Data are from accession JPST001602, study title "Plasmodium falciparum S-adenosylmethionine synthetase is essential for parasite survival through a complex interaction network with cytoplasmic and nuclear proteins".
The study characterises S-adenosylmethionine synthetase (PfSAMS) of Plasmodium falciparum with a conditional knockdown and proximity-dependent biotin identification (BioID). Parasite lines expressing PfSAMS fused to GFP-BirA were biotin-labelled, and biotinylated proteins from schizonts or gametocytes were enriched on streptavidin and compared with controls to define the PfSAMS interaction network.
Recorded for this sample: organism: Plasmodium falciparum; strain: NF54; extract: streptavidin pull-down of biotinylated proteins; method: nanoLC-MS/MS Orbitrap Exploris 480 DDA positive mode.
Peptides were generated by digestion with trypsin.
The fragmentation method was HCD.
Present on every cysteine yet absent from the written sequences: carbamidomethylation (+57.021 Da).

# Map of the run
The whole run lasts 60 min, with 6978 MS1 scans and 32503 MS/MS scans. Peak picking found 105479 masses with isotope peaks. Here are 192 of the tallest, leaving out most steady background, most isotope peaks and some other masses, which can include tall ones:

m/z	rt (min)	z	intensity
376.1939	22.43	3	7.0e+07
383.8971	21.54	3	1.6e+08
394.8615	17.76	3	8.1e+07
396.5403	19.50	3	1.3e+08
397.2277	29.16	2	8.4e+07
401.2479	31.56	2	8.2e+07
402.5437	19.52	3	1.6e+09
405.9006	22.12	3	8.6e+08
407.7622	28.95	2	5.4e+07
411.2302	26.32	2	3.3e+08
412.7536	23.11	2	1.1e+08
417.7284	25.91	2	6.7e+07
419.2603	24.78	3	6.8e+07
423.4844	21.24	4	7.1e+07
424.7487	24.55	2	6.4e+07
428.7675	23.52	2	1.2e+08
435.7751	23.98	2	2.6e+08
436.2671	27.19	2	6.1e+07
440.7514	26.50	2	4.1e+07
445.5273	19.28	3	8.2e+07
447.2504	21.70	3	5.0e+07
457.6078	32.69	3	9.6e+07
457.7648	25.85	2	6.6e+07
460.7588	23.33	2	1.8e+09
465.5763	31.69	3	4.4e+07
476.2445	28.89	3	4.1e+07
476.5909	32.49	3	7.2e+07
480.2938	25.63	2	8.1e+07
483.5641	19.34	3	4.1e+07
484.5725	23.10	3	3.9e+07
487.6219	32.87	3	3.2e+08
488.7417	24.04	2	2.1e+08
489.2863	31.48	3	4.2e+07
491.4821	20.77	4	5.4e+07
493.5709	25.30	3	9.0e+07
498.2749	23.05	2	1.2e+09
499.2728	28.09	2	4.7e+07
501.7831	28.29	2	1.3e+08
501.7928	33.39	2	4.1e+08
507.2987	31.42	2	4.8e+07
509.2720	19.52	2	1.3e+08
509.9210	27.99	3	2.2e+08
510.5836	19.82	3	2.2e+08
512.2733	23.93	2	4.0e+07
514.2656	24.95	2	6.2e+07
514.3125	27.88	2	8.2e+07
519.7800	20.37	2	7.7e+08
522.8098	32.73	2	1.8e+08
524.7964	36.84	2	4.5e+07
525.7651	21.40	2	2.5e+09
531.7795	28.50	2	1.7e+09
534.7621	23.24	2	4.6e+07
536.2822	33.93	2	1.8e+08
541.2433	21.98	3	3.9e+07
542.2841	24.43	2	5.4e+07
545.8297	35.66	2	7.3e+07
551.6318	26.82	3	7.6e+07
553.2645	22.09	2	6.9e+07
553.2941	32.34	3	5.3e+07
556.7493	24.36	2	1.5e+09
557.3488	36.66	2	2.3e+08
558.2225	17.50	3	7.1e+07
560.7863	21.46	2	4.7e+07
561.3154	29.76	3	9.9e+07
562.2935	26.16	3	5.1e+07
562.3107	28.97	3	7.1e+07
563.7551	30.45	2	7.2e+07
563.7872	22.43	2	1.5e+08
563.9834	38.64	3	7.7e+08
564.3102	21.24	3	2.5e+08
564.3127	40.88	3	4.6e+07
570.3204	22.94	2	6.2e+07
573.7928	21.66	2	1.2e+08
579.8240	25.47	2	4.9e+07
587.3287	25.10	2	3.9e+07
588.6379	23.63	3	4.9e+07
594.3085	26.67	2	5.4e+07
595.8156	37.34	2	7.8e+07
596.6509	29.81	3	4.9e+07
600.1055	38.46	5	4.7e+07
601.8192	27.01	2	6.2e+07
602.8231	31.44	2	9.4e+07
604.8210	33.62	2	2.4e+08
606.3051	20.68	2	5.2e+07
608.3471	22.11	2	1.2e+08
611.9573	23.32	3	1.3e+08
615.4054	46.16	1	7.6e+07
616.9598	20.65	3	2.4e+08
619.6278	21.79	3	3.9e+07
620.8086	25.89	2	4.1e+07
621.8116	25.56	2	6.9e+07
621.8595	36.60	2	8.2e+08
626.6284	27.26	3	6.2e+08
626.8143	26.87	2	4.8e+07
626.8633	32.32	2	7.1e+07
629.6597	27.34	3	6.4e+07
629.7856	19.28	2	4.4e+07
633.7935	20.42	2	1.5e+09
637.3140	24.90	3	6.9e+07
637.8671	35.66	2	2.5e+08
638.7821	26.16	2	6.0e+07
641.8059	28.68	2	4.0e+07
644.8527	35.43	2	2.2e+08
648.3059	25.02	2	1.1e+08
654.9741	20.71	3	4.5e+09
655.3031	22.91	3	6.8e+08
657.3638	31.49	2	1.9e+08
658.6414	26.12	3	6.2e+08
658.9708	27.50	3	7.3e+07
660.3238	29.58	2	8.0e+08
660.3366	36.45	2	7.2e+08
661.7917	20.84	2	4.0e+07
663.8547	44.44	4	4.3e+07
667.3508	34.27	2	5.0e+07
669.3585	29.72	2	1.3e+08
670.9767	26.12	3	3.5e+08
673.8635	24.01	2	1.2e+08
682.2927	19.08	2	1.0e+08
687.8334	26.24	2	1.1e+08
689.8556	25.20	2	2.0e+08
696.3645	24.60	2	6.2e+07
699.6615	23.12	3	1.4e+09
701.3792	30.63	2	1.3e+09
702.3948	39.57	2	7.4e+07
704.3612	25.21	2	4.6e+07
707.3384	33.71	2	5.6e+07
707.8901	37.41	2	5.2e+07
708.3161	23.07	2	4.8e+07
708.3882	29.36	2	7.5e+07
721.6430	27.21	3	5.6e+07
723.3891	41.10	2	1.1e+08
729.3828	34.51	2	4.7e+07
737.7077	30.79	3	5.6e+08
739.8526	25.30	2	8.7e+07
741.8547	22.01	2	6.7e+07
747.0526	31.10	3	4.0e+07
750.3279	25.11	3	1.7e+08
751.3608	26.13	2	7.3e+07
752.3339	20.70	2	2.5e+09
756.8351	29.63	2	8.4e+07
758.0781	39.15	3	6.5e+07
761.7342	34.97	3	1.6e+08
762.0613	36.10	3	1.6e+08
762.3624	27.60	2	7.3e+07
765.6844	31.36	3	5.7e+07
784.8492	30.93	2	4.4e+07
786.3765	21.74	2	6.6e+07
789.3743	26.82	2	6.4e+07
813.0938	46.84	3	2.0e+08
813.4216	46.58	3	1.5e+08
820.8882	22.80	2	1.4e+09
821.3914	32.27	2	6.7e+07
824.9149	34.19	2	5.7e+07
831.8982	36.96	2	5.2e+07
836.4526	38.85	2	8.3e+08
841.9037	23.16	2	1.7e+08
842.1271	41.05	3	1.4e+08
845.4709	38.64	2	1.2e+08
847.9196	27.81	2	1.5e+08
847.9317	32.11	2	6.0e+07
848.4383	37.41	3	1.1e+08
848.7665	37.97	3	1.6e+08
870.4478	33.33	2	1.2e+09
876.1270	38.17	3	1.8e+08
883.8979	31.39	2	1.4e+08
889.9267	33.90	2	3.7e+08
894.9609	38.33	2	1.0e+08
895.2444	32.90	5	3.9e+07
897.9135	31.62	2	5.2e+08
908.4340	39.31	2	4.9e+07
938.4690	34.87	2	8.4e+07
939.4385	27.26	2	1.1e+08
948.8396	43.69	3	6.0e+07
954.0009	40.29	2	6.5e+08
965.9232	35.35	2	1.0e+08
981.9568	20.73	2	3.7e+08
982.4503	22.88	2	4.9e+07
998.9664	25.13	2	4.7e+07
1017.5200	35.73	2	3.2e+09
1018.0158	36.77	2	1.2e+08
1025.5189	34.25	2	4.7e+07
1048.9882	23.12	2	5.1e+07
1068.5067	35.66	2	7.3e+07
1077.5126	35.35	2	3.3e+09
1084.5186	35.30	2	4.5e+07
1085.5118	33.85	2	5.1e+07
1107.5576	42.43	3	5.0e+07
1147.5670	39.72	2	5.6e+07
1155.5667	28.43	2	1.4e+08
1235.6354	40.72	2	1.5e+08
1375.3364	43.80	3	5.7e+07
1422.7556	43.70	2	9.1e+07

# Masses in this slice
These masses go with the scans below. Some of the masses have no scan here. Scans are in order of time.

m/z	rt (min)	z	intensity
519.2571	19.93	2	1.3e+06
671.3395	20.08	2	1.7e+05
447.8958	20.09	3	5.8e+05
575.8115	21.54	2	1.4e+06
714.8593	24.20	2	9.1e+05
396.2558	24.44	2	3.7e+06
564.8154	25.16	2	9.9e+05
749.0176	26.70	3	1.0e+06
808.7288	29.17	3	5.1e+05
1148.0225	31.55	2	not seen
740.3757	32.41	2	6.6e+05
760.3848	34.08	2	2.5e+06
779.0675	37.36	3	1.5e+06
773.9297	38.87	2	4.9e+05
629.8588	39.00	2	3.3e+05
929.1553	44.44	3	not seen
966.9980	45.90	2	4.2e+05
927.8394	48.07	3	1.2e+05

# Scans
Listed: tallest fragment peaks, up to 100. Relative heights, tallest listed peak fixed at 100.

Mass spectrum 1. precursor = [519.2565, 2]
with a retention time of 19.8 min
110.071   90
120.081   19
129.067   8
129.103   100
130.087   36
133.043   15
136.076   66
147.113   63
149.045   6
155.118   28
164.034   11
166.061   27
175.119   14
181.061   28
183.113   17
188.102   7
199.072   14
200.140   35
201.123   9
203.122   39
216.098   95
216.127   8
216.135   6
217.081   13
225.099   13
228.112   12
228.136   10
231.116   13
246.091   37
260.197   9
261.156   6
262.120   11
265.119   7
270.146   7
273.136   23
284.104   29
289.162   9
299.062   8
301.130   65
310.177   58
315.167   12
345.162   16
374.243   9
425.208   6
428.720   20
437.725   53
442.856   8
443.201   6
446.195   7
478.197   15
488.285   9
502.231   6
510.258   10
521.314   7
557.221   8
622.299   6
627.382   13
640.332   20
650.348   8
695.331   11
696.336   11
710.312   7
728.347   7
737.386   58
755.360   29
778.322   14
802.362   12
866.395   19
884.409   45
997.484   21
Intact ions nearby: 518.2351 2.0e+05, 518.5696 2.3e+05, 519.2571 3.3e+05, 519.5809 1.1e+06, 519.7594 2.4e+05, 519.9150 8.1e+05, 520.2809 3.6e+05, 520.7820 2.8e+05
Peak labels:
| m/z | ion |
|---|---|
| 110.071 | Imm-H |
| 120.081 | Imm-F |
| 129.103 | y1-H2O |
| 130.087 | y1-NH3 |
| 136.076 | Imm-Y |
| 147.113 | y1 |
| 260.197 | y2 |
| 261.156 | y4^2 |
| 273.136 | a2 |
| 301.130 | b2 |
| 374.243 | y3 |
| 428.720 | y7-H2O^2 |
| 437.725 | y7^2 |
| 446.195 | b7^2 |
| 478.197 | int(SEFN) |
| 510.258 | precursor-H2O^2 |
| 521.314 | y4 |
| 650.348 | y5 |
| 737.386 | y6 |
| 778.322 | b6 |
Candidate sequences: {"YHSEFNIK": 0.99}
Likely interfering peptide: SQVMNIEDSKDYK, 3+, precursor 519.58. Ions: b2 216.098, y2 310.177, b3 315.167, y5 640.332, y6 755.360, y8 997.484

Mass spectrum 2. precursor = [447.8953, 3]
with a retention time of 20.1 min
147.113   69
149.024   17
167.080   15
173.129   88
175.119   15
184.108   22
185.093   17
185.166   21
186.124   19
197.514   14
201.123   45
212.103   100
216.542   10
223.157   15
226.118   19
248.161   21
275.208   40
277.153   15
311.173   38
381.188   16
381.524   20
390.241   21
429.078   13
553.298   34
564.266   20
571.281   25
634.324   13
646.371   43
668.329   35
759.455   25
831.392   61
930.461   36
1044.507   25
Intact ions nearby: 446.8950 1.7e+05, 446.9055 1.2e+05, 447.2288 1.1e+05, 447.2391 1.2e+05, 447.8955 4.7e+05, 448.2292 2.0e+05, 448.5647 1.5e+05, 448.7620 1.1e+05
Peak labels:
| m/z | ion |
|---|---|
| 147.113 | y1 |
| 167.080 | int(SP-H2O) |
| 173.129 | a2 |
| 184.108 | int(PN-CO) |
| 185.093 | int(SP) |
| 201.123 | b2 |
| 212.103 | int(PN) |
| 275.208 | y2 |
| 277.153 | y4^2 |
| 311.173 | int(PNV) |
| 381.188 | y9^3 |
| 381.524 | y9^3 13C |
| 390.241 | y3 |
| 553.298 | y4 |
| 571.281 | y9^2 |
| 668.329 | y5 |
| 831.392 | y6 |
| 930.461 | y7 |
| 1044.507 | y8 |
Candidate sequences: {"ISPNVYDYDKK": 0.99}

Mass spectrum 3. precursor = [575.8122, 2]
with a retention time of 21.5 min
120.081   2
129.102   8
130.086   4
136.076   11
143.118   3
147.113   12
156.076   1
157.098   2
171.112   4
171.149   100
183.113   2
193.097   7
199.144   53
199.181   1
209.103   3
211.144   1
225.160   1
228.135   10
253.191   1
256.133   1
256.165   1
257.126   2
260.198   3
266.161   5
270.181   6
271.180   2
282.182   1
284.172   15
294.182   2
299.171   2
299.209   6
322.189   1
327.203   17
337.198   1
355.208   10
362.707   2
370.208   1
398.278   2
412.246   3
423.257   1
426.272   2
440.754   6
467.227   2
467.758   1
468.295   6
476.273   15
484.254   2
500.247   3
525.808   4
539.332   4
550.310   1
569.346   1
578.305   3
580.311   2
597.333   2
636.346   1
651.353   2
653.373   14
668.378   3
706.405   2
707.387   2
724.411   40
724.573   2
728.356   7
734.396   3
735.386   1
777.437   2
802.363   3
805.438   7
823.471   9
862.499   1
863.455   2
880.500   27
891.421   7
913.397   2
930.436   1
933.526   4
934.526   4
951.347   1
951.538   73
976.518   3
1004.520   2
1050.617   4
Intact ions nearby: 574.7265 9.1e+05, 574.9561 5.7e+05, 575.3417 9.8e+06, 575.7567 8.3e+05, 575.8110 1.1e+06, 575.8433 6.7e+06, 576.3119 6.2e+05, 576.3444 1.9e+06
Peak labels:
| m/z | ion |
|---|---|
| 129.102 | y1-H2O |
| 130.086 | y1-NH3 |
| 136.076 | Imm-Y |
| 147.113 | y1 |
| 260.198 | y2 |
| 423.257 | y3 |
| 500.247 | b4 |
| 728.356 | b6 |
| 891.421 | b7 |
Candidate sequences: {"RIDDVEYIK": 0.90}
Likely interfering peptide: VVAGVANALAHK, 2+, precursor 575.34. Ions: b2 199.144, b3 270.181, y2 284.172, b4 327.203, y3 355.208, b5 426.272, y4 468.295, y5 539.332, y6 653.373, y7 724.411, y9 880.500, y10 951.538

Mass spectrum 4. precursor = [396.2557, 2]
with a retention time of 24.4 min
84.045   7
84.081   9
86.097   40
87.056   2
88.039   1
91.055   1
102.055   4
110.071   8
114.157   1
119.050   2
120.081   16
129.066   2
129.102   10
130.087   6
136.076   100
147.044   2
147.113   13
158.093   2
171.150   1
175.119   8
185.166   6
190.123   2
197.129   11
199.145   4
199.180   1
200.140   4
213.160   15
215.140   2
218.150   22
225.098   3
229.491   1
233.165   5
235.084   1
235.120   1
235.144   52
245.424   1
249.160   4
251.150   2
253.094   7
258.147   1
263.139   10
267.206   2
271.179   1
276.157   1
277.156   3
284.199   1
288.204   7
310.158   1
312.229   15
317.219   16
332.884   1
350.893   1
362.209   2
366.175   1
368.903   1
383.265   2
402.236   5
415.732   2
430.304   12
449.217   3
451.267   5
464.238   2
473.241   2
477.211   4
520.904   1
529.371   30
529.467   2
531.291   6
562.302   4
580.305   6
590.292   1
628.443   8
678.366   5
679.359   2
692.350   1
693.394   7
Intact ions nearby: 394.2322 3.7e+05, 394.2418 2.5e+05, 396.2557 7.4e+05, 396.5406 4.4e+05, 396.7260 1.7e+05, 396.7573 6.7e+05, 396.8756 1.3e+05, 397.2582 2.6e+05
Peak labels:
| m/z | ion |
|---|---|
| 84.081 | Imm-K-NH3 |
| 86.097 | Imm-L/I |
| 129.102 | y1-H2O |
| 130.087 | y1-NH3 |
| 136.076 | Imm-Y |
| 147.113 | y1 |
| 171.150 | int(VV-CO) |
| 185.166 | int(VL-CO) |
| 199.145 | int(VV) |
| 200.140 | y2-H2O |
| 213.160 | int(VL) |
| 218.150 | y2 |
| 235.144 | a2 |
| 263.139 | b2 |
| 284.199 | int(LVA) |
| 312.229 | int(VVL) |
| 317.219 | y3 |
| 362.209 | b3 |
| 383.265 | int(VLVA) |
| 430.304 | y4 |
| 529.371 | y5 |
| 628.443 | y6 |
Candidate sequences: {"YVVLVAK": 0.99}

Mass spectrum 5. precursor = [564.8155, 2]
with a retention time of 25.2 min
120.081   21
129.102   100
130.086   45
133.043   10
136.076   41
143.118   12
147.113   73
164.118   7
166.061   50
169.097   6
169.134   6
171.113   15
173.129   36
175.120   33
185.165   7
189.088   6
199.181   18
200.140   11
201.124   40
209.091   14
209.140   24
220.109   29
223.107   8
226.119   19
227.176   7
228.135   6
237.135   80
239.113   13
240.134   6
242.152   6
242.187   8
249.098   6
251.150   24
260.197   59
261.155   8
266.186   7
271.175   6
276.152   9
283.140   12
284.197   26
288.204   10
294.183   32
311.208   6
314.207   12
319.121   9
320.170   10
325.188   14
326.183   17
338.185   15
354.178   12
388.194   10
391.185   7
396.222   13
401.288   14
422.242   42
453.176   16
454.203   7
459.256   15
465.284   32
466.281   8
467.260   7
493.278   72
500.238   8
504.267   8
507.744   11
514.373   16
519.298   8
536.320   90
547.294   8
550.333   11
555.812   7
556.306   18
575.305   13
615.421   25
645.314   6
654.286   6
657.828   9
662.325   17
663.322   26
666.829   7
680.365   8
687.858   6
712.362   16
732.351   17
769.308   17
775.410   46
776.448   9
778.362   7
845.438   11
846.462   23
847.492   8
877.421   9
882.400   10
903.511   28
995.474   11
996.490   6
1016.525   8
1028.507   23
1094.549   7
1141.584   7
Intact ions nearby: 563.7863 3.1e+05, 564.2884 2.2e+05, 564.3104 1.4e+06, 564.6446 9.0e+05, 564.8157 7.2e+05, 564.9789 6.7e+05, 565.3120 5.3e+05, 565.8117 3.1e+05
Peak labels:
| m/z | ion |
|---|---|
| 133.043 | Imm-C(cam) |
| 175.120 | y1 |
| 209.091 | b2-NH3 |
| 226.119 | b2 |
| 271.175 | y2-NH3 |
| 283.140 | b3 |
| 288.204 | y2 |
| 326.183 | a4 |
| 354.178 | b4 |
| 401.288 | y3 |
| 514.373 | y4 |
| 555.812 | precursor-H2O^2 |
| 556.306 | precursor-NH3^2 |
| 615.421 | y5 |
| 903.511 | y8 |
Candidate sequences: {"KN[-17.0265]GACTIILR": 0.35}

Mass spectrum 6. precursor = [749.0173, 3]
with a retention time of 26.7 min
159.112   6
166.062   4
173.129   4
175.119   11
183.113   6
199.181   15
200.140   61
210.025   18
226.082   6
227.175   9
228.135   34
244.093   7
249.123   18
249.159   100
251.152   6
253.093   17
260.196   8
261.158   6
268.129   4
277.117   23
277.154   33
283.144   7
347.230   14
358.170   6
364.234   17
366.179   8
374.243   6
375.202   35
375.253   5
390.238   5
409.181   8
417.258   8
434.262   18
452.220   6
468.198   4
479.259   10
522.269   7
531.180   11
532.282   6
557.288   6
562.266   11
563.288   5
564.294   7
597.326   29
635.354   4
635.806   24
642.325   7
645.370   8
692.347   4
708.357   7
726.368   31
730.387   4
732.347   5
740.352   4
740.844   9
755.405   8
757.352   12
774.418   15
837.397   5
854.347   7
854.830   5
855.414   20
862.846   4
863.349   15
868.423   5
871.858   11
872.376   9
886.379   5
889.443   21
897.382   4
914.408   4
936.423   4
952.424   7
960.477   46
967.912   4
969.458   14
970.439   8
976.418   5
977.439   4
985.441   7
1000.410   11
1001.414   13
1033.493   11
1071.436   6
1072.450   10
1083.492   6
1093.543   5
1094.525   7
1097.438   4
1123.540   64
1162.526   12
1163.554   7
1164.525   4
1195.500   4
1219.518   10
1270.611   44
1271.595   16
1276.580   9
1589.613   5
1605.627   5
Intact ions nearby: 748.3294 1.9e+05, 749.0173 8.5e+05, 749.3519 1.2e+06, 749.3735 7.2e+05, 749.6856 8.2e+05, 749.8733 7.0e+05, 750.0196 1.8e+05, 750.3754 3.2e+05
Peak labels:
| m/z | ion |
|---|---|
| 249.159 | a2 |
| 260.196 | y2 |
| 277.154 | b2 |
| 347.230 | y3 |
| 364.234 | int(IIH) |
| 366.179 | int(IHD) |
| 390.238 | b3 |
| 434.262 | y4 |
| 479.259 | int(IIHD) |
| 531.180 | int(HDYD) |
| 597.326 | y5 |
| 708.357 | y6-H2O |
| 726.368 | y6 |
| 755.405 | b6 |
| 837.397 | y7-H2O |
| 855.414 | y7 |
| 862.846 | y14-H2O^2 |
| 863.349 | y14-NH3^2 |
| 871.858 | y14^2 |
| 897.382 | b14-H2O^2 |
| 952.424 | y8-NH3 |
| 969.458 | y8 |
| 976.418 | y16-NH3^2 |
| 1033.493 | b8 |
| 1083.492 | y9 |
| 1162.526 | b9 |
| 1195.500 | y10-NH3 |
| 1276.580 | b10 |
| 1605.627 | y13 |
Candidate sequences: {"YIIIHDYDENNEEYSSIK": 0.99}

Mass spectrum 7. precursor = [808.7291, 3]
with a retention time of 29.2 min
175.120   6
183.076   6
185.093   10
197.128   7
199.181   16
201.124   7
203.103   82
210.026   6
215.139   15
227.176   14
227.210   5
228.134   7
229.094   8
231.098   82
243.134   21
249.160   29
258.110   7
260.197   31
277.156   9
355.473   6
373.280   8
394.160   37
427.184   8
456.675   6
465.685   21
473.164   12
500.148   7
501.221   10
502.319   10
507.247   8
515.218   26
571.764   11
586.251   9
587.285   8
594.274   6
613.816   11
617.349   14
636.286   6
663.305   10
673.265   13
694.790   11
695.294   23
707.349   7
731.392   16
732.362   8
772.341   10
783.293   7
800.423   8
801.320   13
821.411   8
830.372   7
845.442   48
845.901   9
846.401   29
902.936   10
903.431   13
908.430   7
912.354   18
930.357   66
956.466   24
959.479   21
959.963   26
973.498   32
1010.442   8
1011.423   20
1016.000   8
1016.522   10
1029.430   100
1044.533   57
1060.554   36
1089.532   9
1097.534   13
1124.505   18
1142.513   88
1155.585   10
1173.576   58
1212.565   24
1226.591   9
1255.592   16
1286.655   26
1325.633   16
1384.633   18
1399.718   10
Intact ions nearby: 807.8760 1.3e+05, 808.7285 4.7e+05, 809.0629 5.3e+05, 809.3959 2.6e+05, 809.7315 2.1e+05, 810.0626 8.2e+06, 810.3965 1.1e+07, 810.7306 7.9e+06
Peak labels:
| m/z | ion |
|---|---|
| 203.103 | a2 |
| 231.098 | b2 |
| 260.197 | y2 |
| 394.160 | b3 |
| 507.247 | b4 |
| 821.411 | y7 |
| 845.901 | y14^2 |
| 902.936 | y15^2 |
| 903.431 | y15^2 13C |
| 959.479 | y16^2 |
| 1016.000 | y17^2 |
| 1097.534 | y18^2 |
| 1212.565 | y10 |
| 1325.633 | y11 |
Candidate sequences: {"TEYLLNNNHLNYNNTTNMLK": 0.90}

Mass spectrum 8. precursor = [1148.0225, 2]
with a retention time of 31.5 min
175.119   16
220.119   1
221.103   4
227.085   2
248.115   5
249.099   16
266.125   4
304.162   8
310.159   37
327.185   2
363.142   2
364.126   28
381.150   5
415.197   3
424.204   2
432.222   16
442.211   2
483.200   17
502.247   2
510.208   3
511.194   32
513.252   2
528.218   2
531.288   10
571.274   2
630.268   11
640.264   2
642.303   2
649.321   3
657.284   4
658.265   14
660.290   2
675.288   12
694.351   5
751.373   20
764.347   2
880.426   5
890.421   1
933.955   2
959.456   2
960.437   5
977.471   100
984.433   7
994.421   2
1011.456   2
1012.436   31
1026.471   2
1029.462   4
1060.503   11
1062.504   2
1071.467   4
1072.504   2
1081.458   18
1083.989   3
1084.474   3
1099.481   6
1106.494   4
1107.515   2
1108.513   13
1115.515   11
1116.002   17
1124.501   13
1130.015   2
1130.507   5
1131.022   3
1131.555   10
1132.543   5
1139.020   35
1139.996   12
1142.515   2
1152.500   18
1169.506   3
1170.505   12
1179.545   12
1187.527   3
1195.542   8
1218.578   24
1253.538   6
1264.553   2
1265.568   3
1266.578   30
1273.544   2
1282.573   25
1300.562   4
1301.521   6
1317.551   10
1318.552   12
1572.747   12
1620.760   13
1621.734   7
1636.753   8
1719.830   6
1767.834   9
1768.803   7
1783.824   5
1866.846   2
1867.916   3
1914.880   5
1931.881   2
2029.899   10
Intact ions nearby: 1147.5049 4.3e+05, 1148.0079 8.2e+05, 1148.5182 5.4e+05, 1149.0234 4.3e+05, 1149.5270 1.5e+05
Peak labels: no assignments
Candidate sequences: no peptide assigned

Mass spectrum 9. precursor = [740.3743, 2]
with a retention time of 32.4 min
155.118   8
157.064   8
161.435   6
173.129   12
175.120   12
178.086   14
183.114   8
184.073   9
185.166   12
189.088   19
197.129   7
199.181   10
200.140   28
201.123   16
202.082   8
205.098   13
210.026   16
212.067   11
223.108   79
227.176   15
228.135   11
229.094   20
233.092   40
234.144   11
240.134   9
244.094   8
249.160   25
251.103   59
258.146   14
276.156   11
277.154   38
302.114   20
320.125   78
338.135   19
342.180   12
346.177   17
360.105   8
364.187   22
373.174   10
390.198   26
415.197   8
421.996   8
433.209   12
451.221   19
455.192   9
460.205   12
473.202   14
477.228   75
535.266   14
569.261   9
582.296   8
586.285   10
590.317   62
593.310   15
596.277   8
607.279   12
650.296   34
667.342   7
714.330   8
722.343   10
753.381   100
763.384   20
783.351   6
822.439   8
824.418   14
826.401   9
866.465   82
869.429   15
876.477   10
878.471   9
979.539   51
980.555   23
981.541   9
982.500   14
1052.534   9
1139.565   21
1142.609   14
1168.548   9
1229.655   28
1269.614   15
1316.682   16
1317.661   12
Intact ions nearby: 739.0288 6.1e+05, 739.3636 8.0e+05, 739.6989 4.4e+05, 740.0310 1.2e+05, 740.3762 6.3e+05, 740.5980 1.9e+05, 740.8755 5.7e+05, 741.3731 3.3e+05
Peak labels:
| m/z | ion |
|---|---|
| 173.129 | int(LS-CO) |
| 183.114 | int(LS-H2O) |
| 184.073 | int(SN-H2O) |
| 199.181 | int(LL-CO) |
| 201.123 | int(LS) |
| 202.082 | int(SN) |
| 223.108 | a2 |
| 227.176 | int(LL) |
| 233.092 | b2-H2O |
| 244.094 | int(NE) |
| 249.160 | int(YL-CO) |
| 251.103 | b2 |
| 258.146 | y2-H2O |
| 276.156 | y2 |
| 277.154 | int(YL) |
| 320.125 | b3-H2O |
| 338.135 | b3 |
| 346.177 | int(SYL-H2O) |
| 364.187 | int(SYL) |
| 373.174 | y3-NH3 |
| 390.198 | y3 |
| 451.221 | int(SSYL) |
| 460.205 | y4-NH3 |
| 477.228 | y4 |
| 590.317 | y5 |
| 596.277 | b5-H2O |
| 753.381 | y6 |
| 866.465 | y7 |
| 979.539 | y8 |
| 1142.609 | y9 |
| 1229.655 | y10 |
| 1316.682 | y11 |
Candidate sequences: {"YSSYLLYLSNEK": 0.99}

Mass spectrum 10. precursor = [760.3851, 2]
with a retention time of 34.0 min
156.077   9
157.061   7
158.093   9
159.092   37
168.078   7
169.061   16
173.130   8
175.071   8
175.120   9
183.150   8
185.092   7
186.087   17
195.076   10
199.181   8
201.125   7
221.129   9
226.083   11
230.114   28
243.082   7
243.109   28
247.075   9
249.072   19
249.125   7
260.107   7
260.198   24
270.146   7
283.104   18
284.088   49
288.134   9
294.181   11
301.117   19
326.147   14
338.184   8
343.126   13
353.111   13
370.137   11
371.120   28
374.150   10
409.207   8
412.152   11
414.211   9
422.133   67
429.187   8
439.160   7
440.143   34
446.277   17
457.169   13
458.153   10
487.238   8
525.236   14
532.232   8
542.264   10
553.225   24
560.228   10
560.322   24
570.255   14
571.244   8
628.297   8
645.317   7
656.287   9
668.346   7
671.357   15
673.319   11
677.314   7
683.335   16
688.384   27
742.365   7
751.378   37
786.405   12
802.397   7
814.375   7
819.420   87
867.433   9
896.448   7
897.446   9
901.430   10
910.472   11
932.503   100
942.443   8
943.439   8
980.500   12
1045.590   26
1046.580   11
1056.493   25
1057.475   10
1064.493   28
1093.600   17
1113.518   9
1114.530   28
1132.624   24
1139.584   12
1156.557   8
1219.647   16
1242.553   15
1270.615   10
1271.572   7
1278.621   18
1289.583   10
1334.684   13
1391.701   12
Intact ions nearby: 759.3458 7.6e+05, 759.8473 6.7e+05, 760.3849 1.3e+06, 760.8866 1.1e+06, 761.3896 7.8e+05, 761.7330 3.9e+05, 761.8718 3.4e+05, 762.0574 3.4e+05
Peak labels:
| m/z | ion |
|---|---|
| 157.061 | int(SS-H2O) |
| 158.093 | a2 |
| 159.092 | Imm-W |
| 168.078 | b2-H2O |
| 169.061 | b2-NH3 |
| 173.130 | int(SI-CO) |
| 175.071 | int(SS) |
| 186.087 | b2 |
| 201.125 | int(SI) |
| 243.109 | int(QN) |
| 260.107 | int(MQ) |
| 260.198 | y2 |
| 283.104 | b3-H2O |
| 284.088 | b3-NH3 |
| 301.117 | b3 |
| 370.137 | b4-H2O |
| 371.120 | b4-NH3 |
| 374.150 | int(MQN) |
| 429.187 | int(QNW) |
| 446.277 | y3 |
| 457.169 | b5-H2O |
| 458.153 | b5-NH3 |
| 487.238 | int(IMQN) |
| 560.228 | int(MQNW) |
| 560.322 | y4 |
| 570.255 | b6-H2O |
| 671.357 | y5-NH3 |
| 683.335 | b7-H2O |
| 688.384 | y5 |
| 751.378 | precursor-H2O^2 |
| 802.397 | y6-NH3 |
| 814.375 | b8-H2O |
| 819.420 | y6 |
| 932.503 | y7 |
| 942.443 | b9-H2O |
| 943.439 | b9-H2O 13C |
| 1045.590 | y8 |
| 1057.475 | b10-NH3 |
| 1132.624 | y9 |
| 1219.647 | y10 |
| 1242.553 | b11-H2O |
| 1334.684 | y11 |
| 1391.701 | y12 |
Candidate sequences: {"QGDSSIIMQNWIK": 0.99}

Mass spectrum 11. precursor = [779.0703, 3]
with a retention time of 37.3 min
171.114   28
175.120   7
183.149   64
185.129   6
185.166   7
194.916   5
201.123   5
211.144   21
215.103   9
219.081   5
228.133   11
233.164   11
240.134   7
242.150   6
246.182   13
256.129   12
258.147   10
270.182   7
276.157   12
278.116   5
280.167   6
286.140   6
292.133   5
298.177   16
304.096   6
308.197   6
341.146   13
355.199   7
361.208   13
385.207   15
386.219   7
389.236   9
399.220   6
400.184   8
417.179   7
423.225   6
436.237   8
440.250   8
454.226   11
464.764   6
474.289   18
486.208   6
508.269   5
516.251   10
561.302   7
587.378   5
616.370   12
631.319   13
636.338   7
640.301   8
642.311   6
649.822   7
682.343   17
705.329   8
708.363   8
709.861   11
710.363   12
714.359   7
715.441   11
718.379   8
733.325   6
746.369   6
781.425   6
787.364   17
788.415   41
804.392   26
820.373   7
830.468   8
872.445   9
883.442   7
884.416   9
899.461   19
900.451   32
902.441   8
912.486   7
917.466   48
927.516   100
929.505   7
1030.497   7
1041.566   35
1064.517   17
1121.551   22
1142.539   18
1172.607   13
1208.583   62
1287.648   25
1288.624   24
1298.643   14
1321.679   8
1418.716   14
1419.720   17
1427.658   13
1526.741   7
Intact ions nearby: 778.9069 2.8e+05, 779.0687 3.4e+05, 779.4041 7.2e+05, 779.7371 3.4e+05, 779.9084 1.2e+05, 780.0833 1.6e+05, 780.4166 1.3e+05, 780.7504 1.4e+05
Peak labels:
| m/z | ion |
|---|---|
| 258.147 | y2-H2O |
| 276.157 | y2 |
| 280.167 | int(PIS-H2O) |
| 292.133 | int(SGF) |
| 298.177 | int(PIS) |
| 355.199 | int(PISG) |
| 389.236 | y3 |
| 400.184 | int(GDNL) |
| 616.370 | y5 |
| 636.338 | b12^2 |
| 640.301 | b6-NH3 |
| 709.861 | b13^2 |
| 710.363 | b13^2 13C |
| 714.359 | y6-NH3 |
| 787.364 | b7-NH3 |
| 788.415 | y7 |
| 804.392 | b7 |
| 899.461 | b8-H2O |
| 900.451 | b8-NH3 |
| 917.466 | b8 |
| 1064.517 | y9 |
| 1121.551 | y10 |
| 1208.583 | y11 |
| 1321.679 | y12 |
| 1418.716 | b13 |
| 1419.720 | b13 13C |
Candidate sequences: {"QADKVDFIPISGFEGDNLIEK": 0.99}

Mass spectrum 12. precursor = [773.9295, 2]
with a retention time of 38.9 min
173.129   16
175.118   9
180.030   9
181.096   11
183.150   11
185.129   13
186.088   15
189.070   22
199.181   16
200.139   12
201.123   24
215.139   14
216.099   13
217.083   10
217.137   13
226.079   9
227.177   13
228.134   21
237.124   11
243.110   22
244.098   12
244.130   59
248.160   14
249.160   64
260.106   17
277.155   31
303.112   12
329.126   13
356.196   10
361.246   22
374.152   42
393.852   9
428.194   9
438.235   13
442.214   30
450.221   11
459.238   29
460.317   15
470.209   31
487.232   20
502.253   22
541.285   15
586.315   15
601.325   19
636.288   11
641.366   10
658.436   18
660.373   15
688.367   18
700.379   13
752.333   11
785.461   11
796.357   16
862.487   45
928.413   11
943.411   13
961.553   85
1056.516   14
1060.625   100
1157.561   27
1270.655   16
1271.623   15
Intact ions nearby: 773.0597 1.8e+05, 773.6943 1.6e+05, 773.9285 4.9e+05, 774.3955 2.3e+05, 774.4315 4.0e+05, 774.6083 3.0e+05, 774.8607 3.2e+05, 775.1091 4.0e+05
Peak labels:
| m/z | ion |
|---|---|
| 189.070 | b2 |
| 243.110 | int(GAN) |
| 248.160 | y2 |
| 260.106 | b3 |
| 356.196 | int(GANI) |
| 361.246 | y3 |
| 374.152 | b4 |
| 459.238 | a5 |
| 460.317 | y4 |
| 470.209 | b5-NH3 |
| 487.232 | b5 |
| 862.487 | y8 |
| 961.553 | y9 |
| 1060.625 | y10 |
Candidate sequences: {"MGANIVVSSLDVITK": 0.99}

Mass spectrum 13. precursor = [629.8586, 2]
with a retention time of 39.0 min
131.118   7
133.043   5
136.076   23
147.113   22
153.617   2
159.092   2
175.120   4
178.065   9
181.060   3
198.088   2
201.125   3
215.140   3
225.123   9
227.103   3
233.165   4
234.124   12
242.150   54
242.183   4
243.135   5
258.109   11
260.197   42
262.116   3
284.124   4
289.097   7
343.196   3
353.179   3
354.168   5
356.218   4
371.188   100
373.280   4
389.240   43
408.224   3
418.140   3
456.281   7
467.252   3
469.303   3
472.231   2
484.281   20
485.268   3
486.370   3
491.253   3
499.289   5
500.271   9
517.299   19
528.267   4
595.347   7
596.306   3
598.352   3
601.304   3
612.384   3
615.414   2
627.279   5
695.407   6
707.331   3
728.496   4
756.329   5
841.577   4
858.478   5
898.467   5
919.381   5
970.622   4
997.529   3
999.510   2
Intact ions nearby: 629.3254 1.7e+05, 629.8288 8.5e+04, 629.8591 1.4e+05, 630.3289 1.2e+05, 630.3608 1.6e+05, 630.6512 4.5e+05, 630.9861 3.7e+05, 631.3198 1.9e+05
Peak labels:
| m/z | ion |
|---|---|
| 133.043 | a1 |
| 147.113 | y1 |
| 260.197 | y2 |
| 289.097 | b2 |
| 356.218 | int(EIL) |
| 373.280 | y3 |
| 418.140 | b3 |
| 469.303 | int(ILEI) |
| 484.281 | int(QEIL) |
| 486.370 | y4 |
| 615.414 | y5 |
| 627.279 | b5-NH3 |
| 728.496 | y6 |
| 756.329 | b6-NH3 |
| 841.577 | y7 |
| 970.622 | y8 |
| 999.510 | b8 |
Candidate sequences: {"CQEILEILIK": 0.99}

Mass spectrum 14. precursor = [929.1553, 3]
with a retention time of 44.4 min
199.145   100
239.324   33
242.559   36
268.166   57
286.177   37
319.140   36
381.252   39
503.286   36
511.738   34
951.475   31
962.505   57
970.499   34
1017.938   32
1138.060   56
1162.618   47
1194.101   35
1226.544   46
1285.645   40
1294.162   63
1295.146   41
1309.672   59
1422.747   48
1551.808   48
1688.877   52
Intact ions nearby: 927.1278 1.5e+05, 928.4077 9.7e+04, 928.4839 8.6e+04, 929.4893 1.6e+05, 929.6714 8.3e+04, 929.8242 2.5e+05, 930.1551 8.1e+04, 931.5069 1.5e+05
Peak labels:
| m/z | ion |
|---|---|
| 199.145 | b2 |
| 268.166 | b3-H2O |
| 286.177 | b3 |
| 381.252 | b4-H2O |
| 503.286 | y4 |
| 962.505 | y8 |
| 1162.618 | y10 |
| 1194.101 | y20^2 |
| 1285.645 | y22-NH3^2 |
| 1294.162 | y22^2 |
| 1309.672 | y11 |
| 1422.747 | y12 |
| 1551.808 | y13 |
| 1688.877 | y14 |
Candidate sequences: {"VVSLLNEENVHEIFSICSLVQIDK": 0.90}

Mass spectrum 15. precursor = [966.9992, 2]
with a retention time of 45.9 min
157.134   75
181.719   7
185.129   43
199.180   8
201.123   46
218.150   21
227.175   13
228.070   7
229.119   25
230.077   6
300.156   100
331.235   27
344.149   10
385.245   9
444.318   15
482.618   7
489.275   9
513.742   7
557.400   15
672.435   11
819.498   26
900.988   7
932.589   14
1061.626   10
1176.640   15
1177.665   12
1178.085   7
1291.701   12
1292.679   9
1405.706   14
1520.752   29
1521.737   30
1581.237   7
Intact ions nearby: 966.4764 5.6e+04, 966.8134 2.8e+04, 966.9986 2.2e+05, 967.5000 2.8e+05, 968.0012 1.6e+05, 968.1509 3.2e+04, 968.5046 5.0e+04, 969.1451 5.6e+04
Peak labels:
| m/z | ion |
|---|---|
| 157.134 | a2 |
| 185.129 | b2 |
| 199.180 | int(LI-CO) |
| 201.123 | y2-NH3 |
| 218.150 | y2 |
| 227.175 | int(LI) |
| 229.119 | int(ID) |
| 230.077 | int(DN) |
| 300.156 | b3 |
| 331.235 | y3 |
| 344.149 | int(DID) |
| 444.318 | y4 |
| 489.275 | int(LFDL) |
| 557.400 | y5 |
| 672.435 | y6 |
| 819.498 | y7 |
| 932.589 | y8 |
| 1061.626 | y9 |
| 1176.640 | y10 |
| 1405.706 | y12 |
| 1520.752 | y13 |
Candidate sequences: {"AIDIDNDDELFDLILAK": 0.99}

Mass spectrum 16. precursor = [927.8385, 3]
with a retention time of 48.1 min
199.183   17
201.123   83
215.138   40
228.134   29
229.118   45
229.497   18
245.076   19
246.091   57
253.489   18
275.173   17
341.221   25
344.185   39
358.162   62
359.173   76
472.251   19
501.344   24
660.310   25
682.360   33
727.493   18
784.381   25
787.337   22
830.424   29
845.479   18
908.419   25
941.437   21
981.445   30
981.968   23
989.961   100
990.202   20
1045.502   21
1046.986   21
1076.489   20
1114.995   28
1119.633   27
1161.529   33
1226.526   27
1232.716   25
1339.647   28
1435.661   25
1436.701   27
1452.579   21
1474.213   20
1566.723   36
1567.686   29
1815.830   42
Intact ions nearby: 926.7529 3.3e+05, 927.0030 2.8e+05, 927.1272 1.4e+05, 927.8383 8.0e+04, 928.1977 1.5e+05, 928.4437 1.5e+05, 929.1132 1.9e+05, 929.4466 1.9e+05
Peak labels:
| m/z | ion |
|---|---|
| 215.138 | b2 |
| 275.173 | y2 |
| 344.185 | b3 |
| 501.344 | y4 |
| 727.493 | y6 |
| 1119.633 | y9 |
| 1232.716 | y10 |
| 1436.701 | b14 |
Candidate sequences: {"TLEIASN[+0.9840]GYSSQIAIIDNYIILLQK": 0.75}

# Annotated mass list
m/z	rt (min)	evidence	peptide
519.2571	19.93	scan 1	YHSEFNIK
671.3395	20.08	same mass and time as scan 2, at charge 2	ISPNVYDYDKK
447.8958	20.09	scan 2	ISPNVYDYDKK
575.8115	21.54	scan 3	RIDDVEYIK
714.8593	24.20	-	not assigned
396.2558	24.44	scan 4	YVVLVAK
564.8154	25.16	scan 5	KN[-17.0265]GACTIILR (only a guess)
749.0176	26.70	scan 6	YIIIHDYDENNEEYSSIK
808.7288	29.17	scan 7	TEYLLNNNHLNYNNTTNMLK
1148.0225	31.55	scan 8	not assigned
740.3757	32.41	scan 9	YSSYLLYLSNEK
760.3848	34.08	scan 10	QGDSSIIMQNWIK
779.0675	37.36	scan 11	QADKVDFIPISGFEGDNLIEK
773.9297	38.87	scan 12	MGANIVVSSLDVITK
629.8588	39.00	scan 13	CQEILEILIK
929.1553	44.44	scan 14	VVSLLNEENVHEIFSICSLVQIDK
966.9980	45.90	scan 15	AIDIDNDDELFDLILAK
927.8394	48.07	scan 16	TLEIASN[+0.9840]GYSSQIAIIDNYIILLQK (uncertain)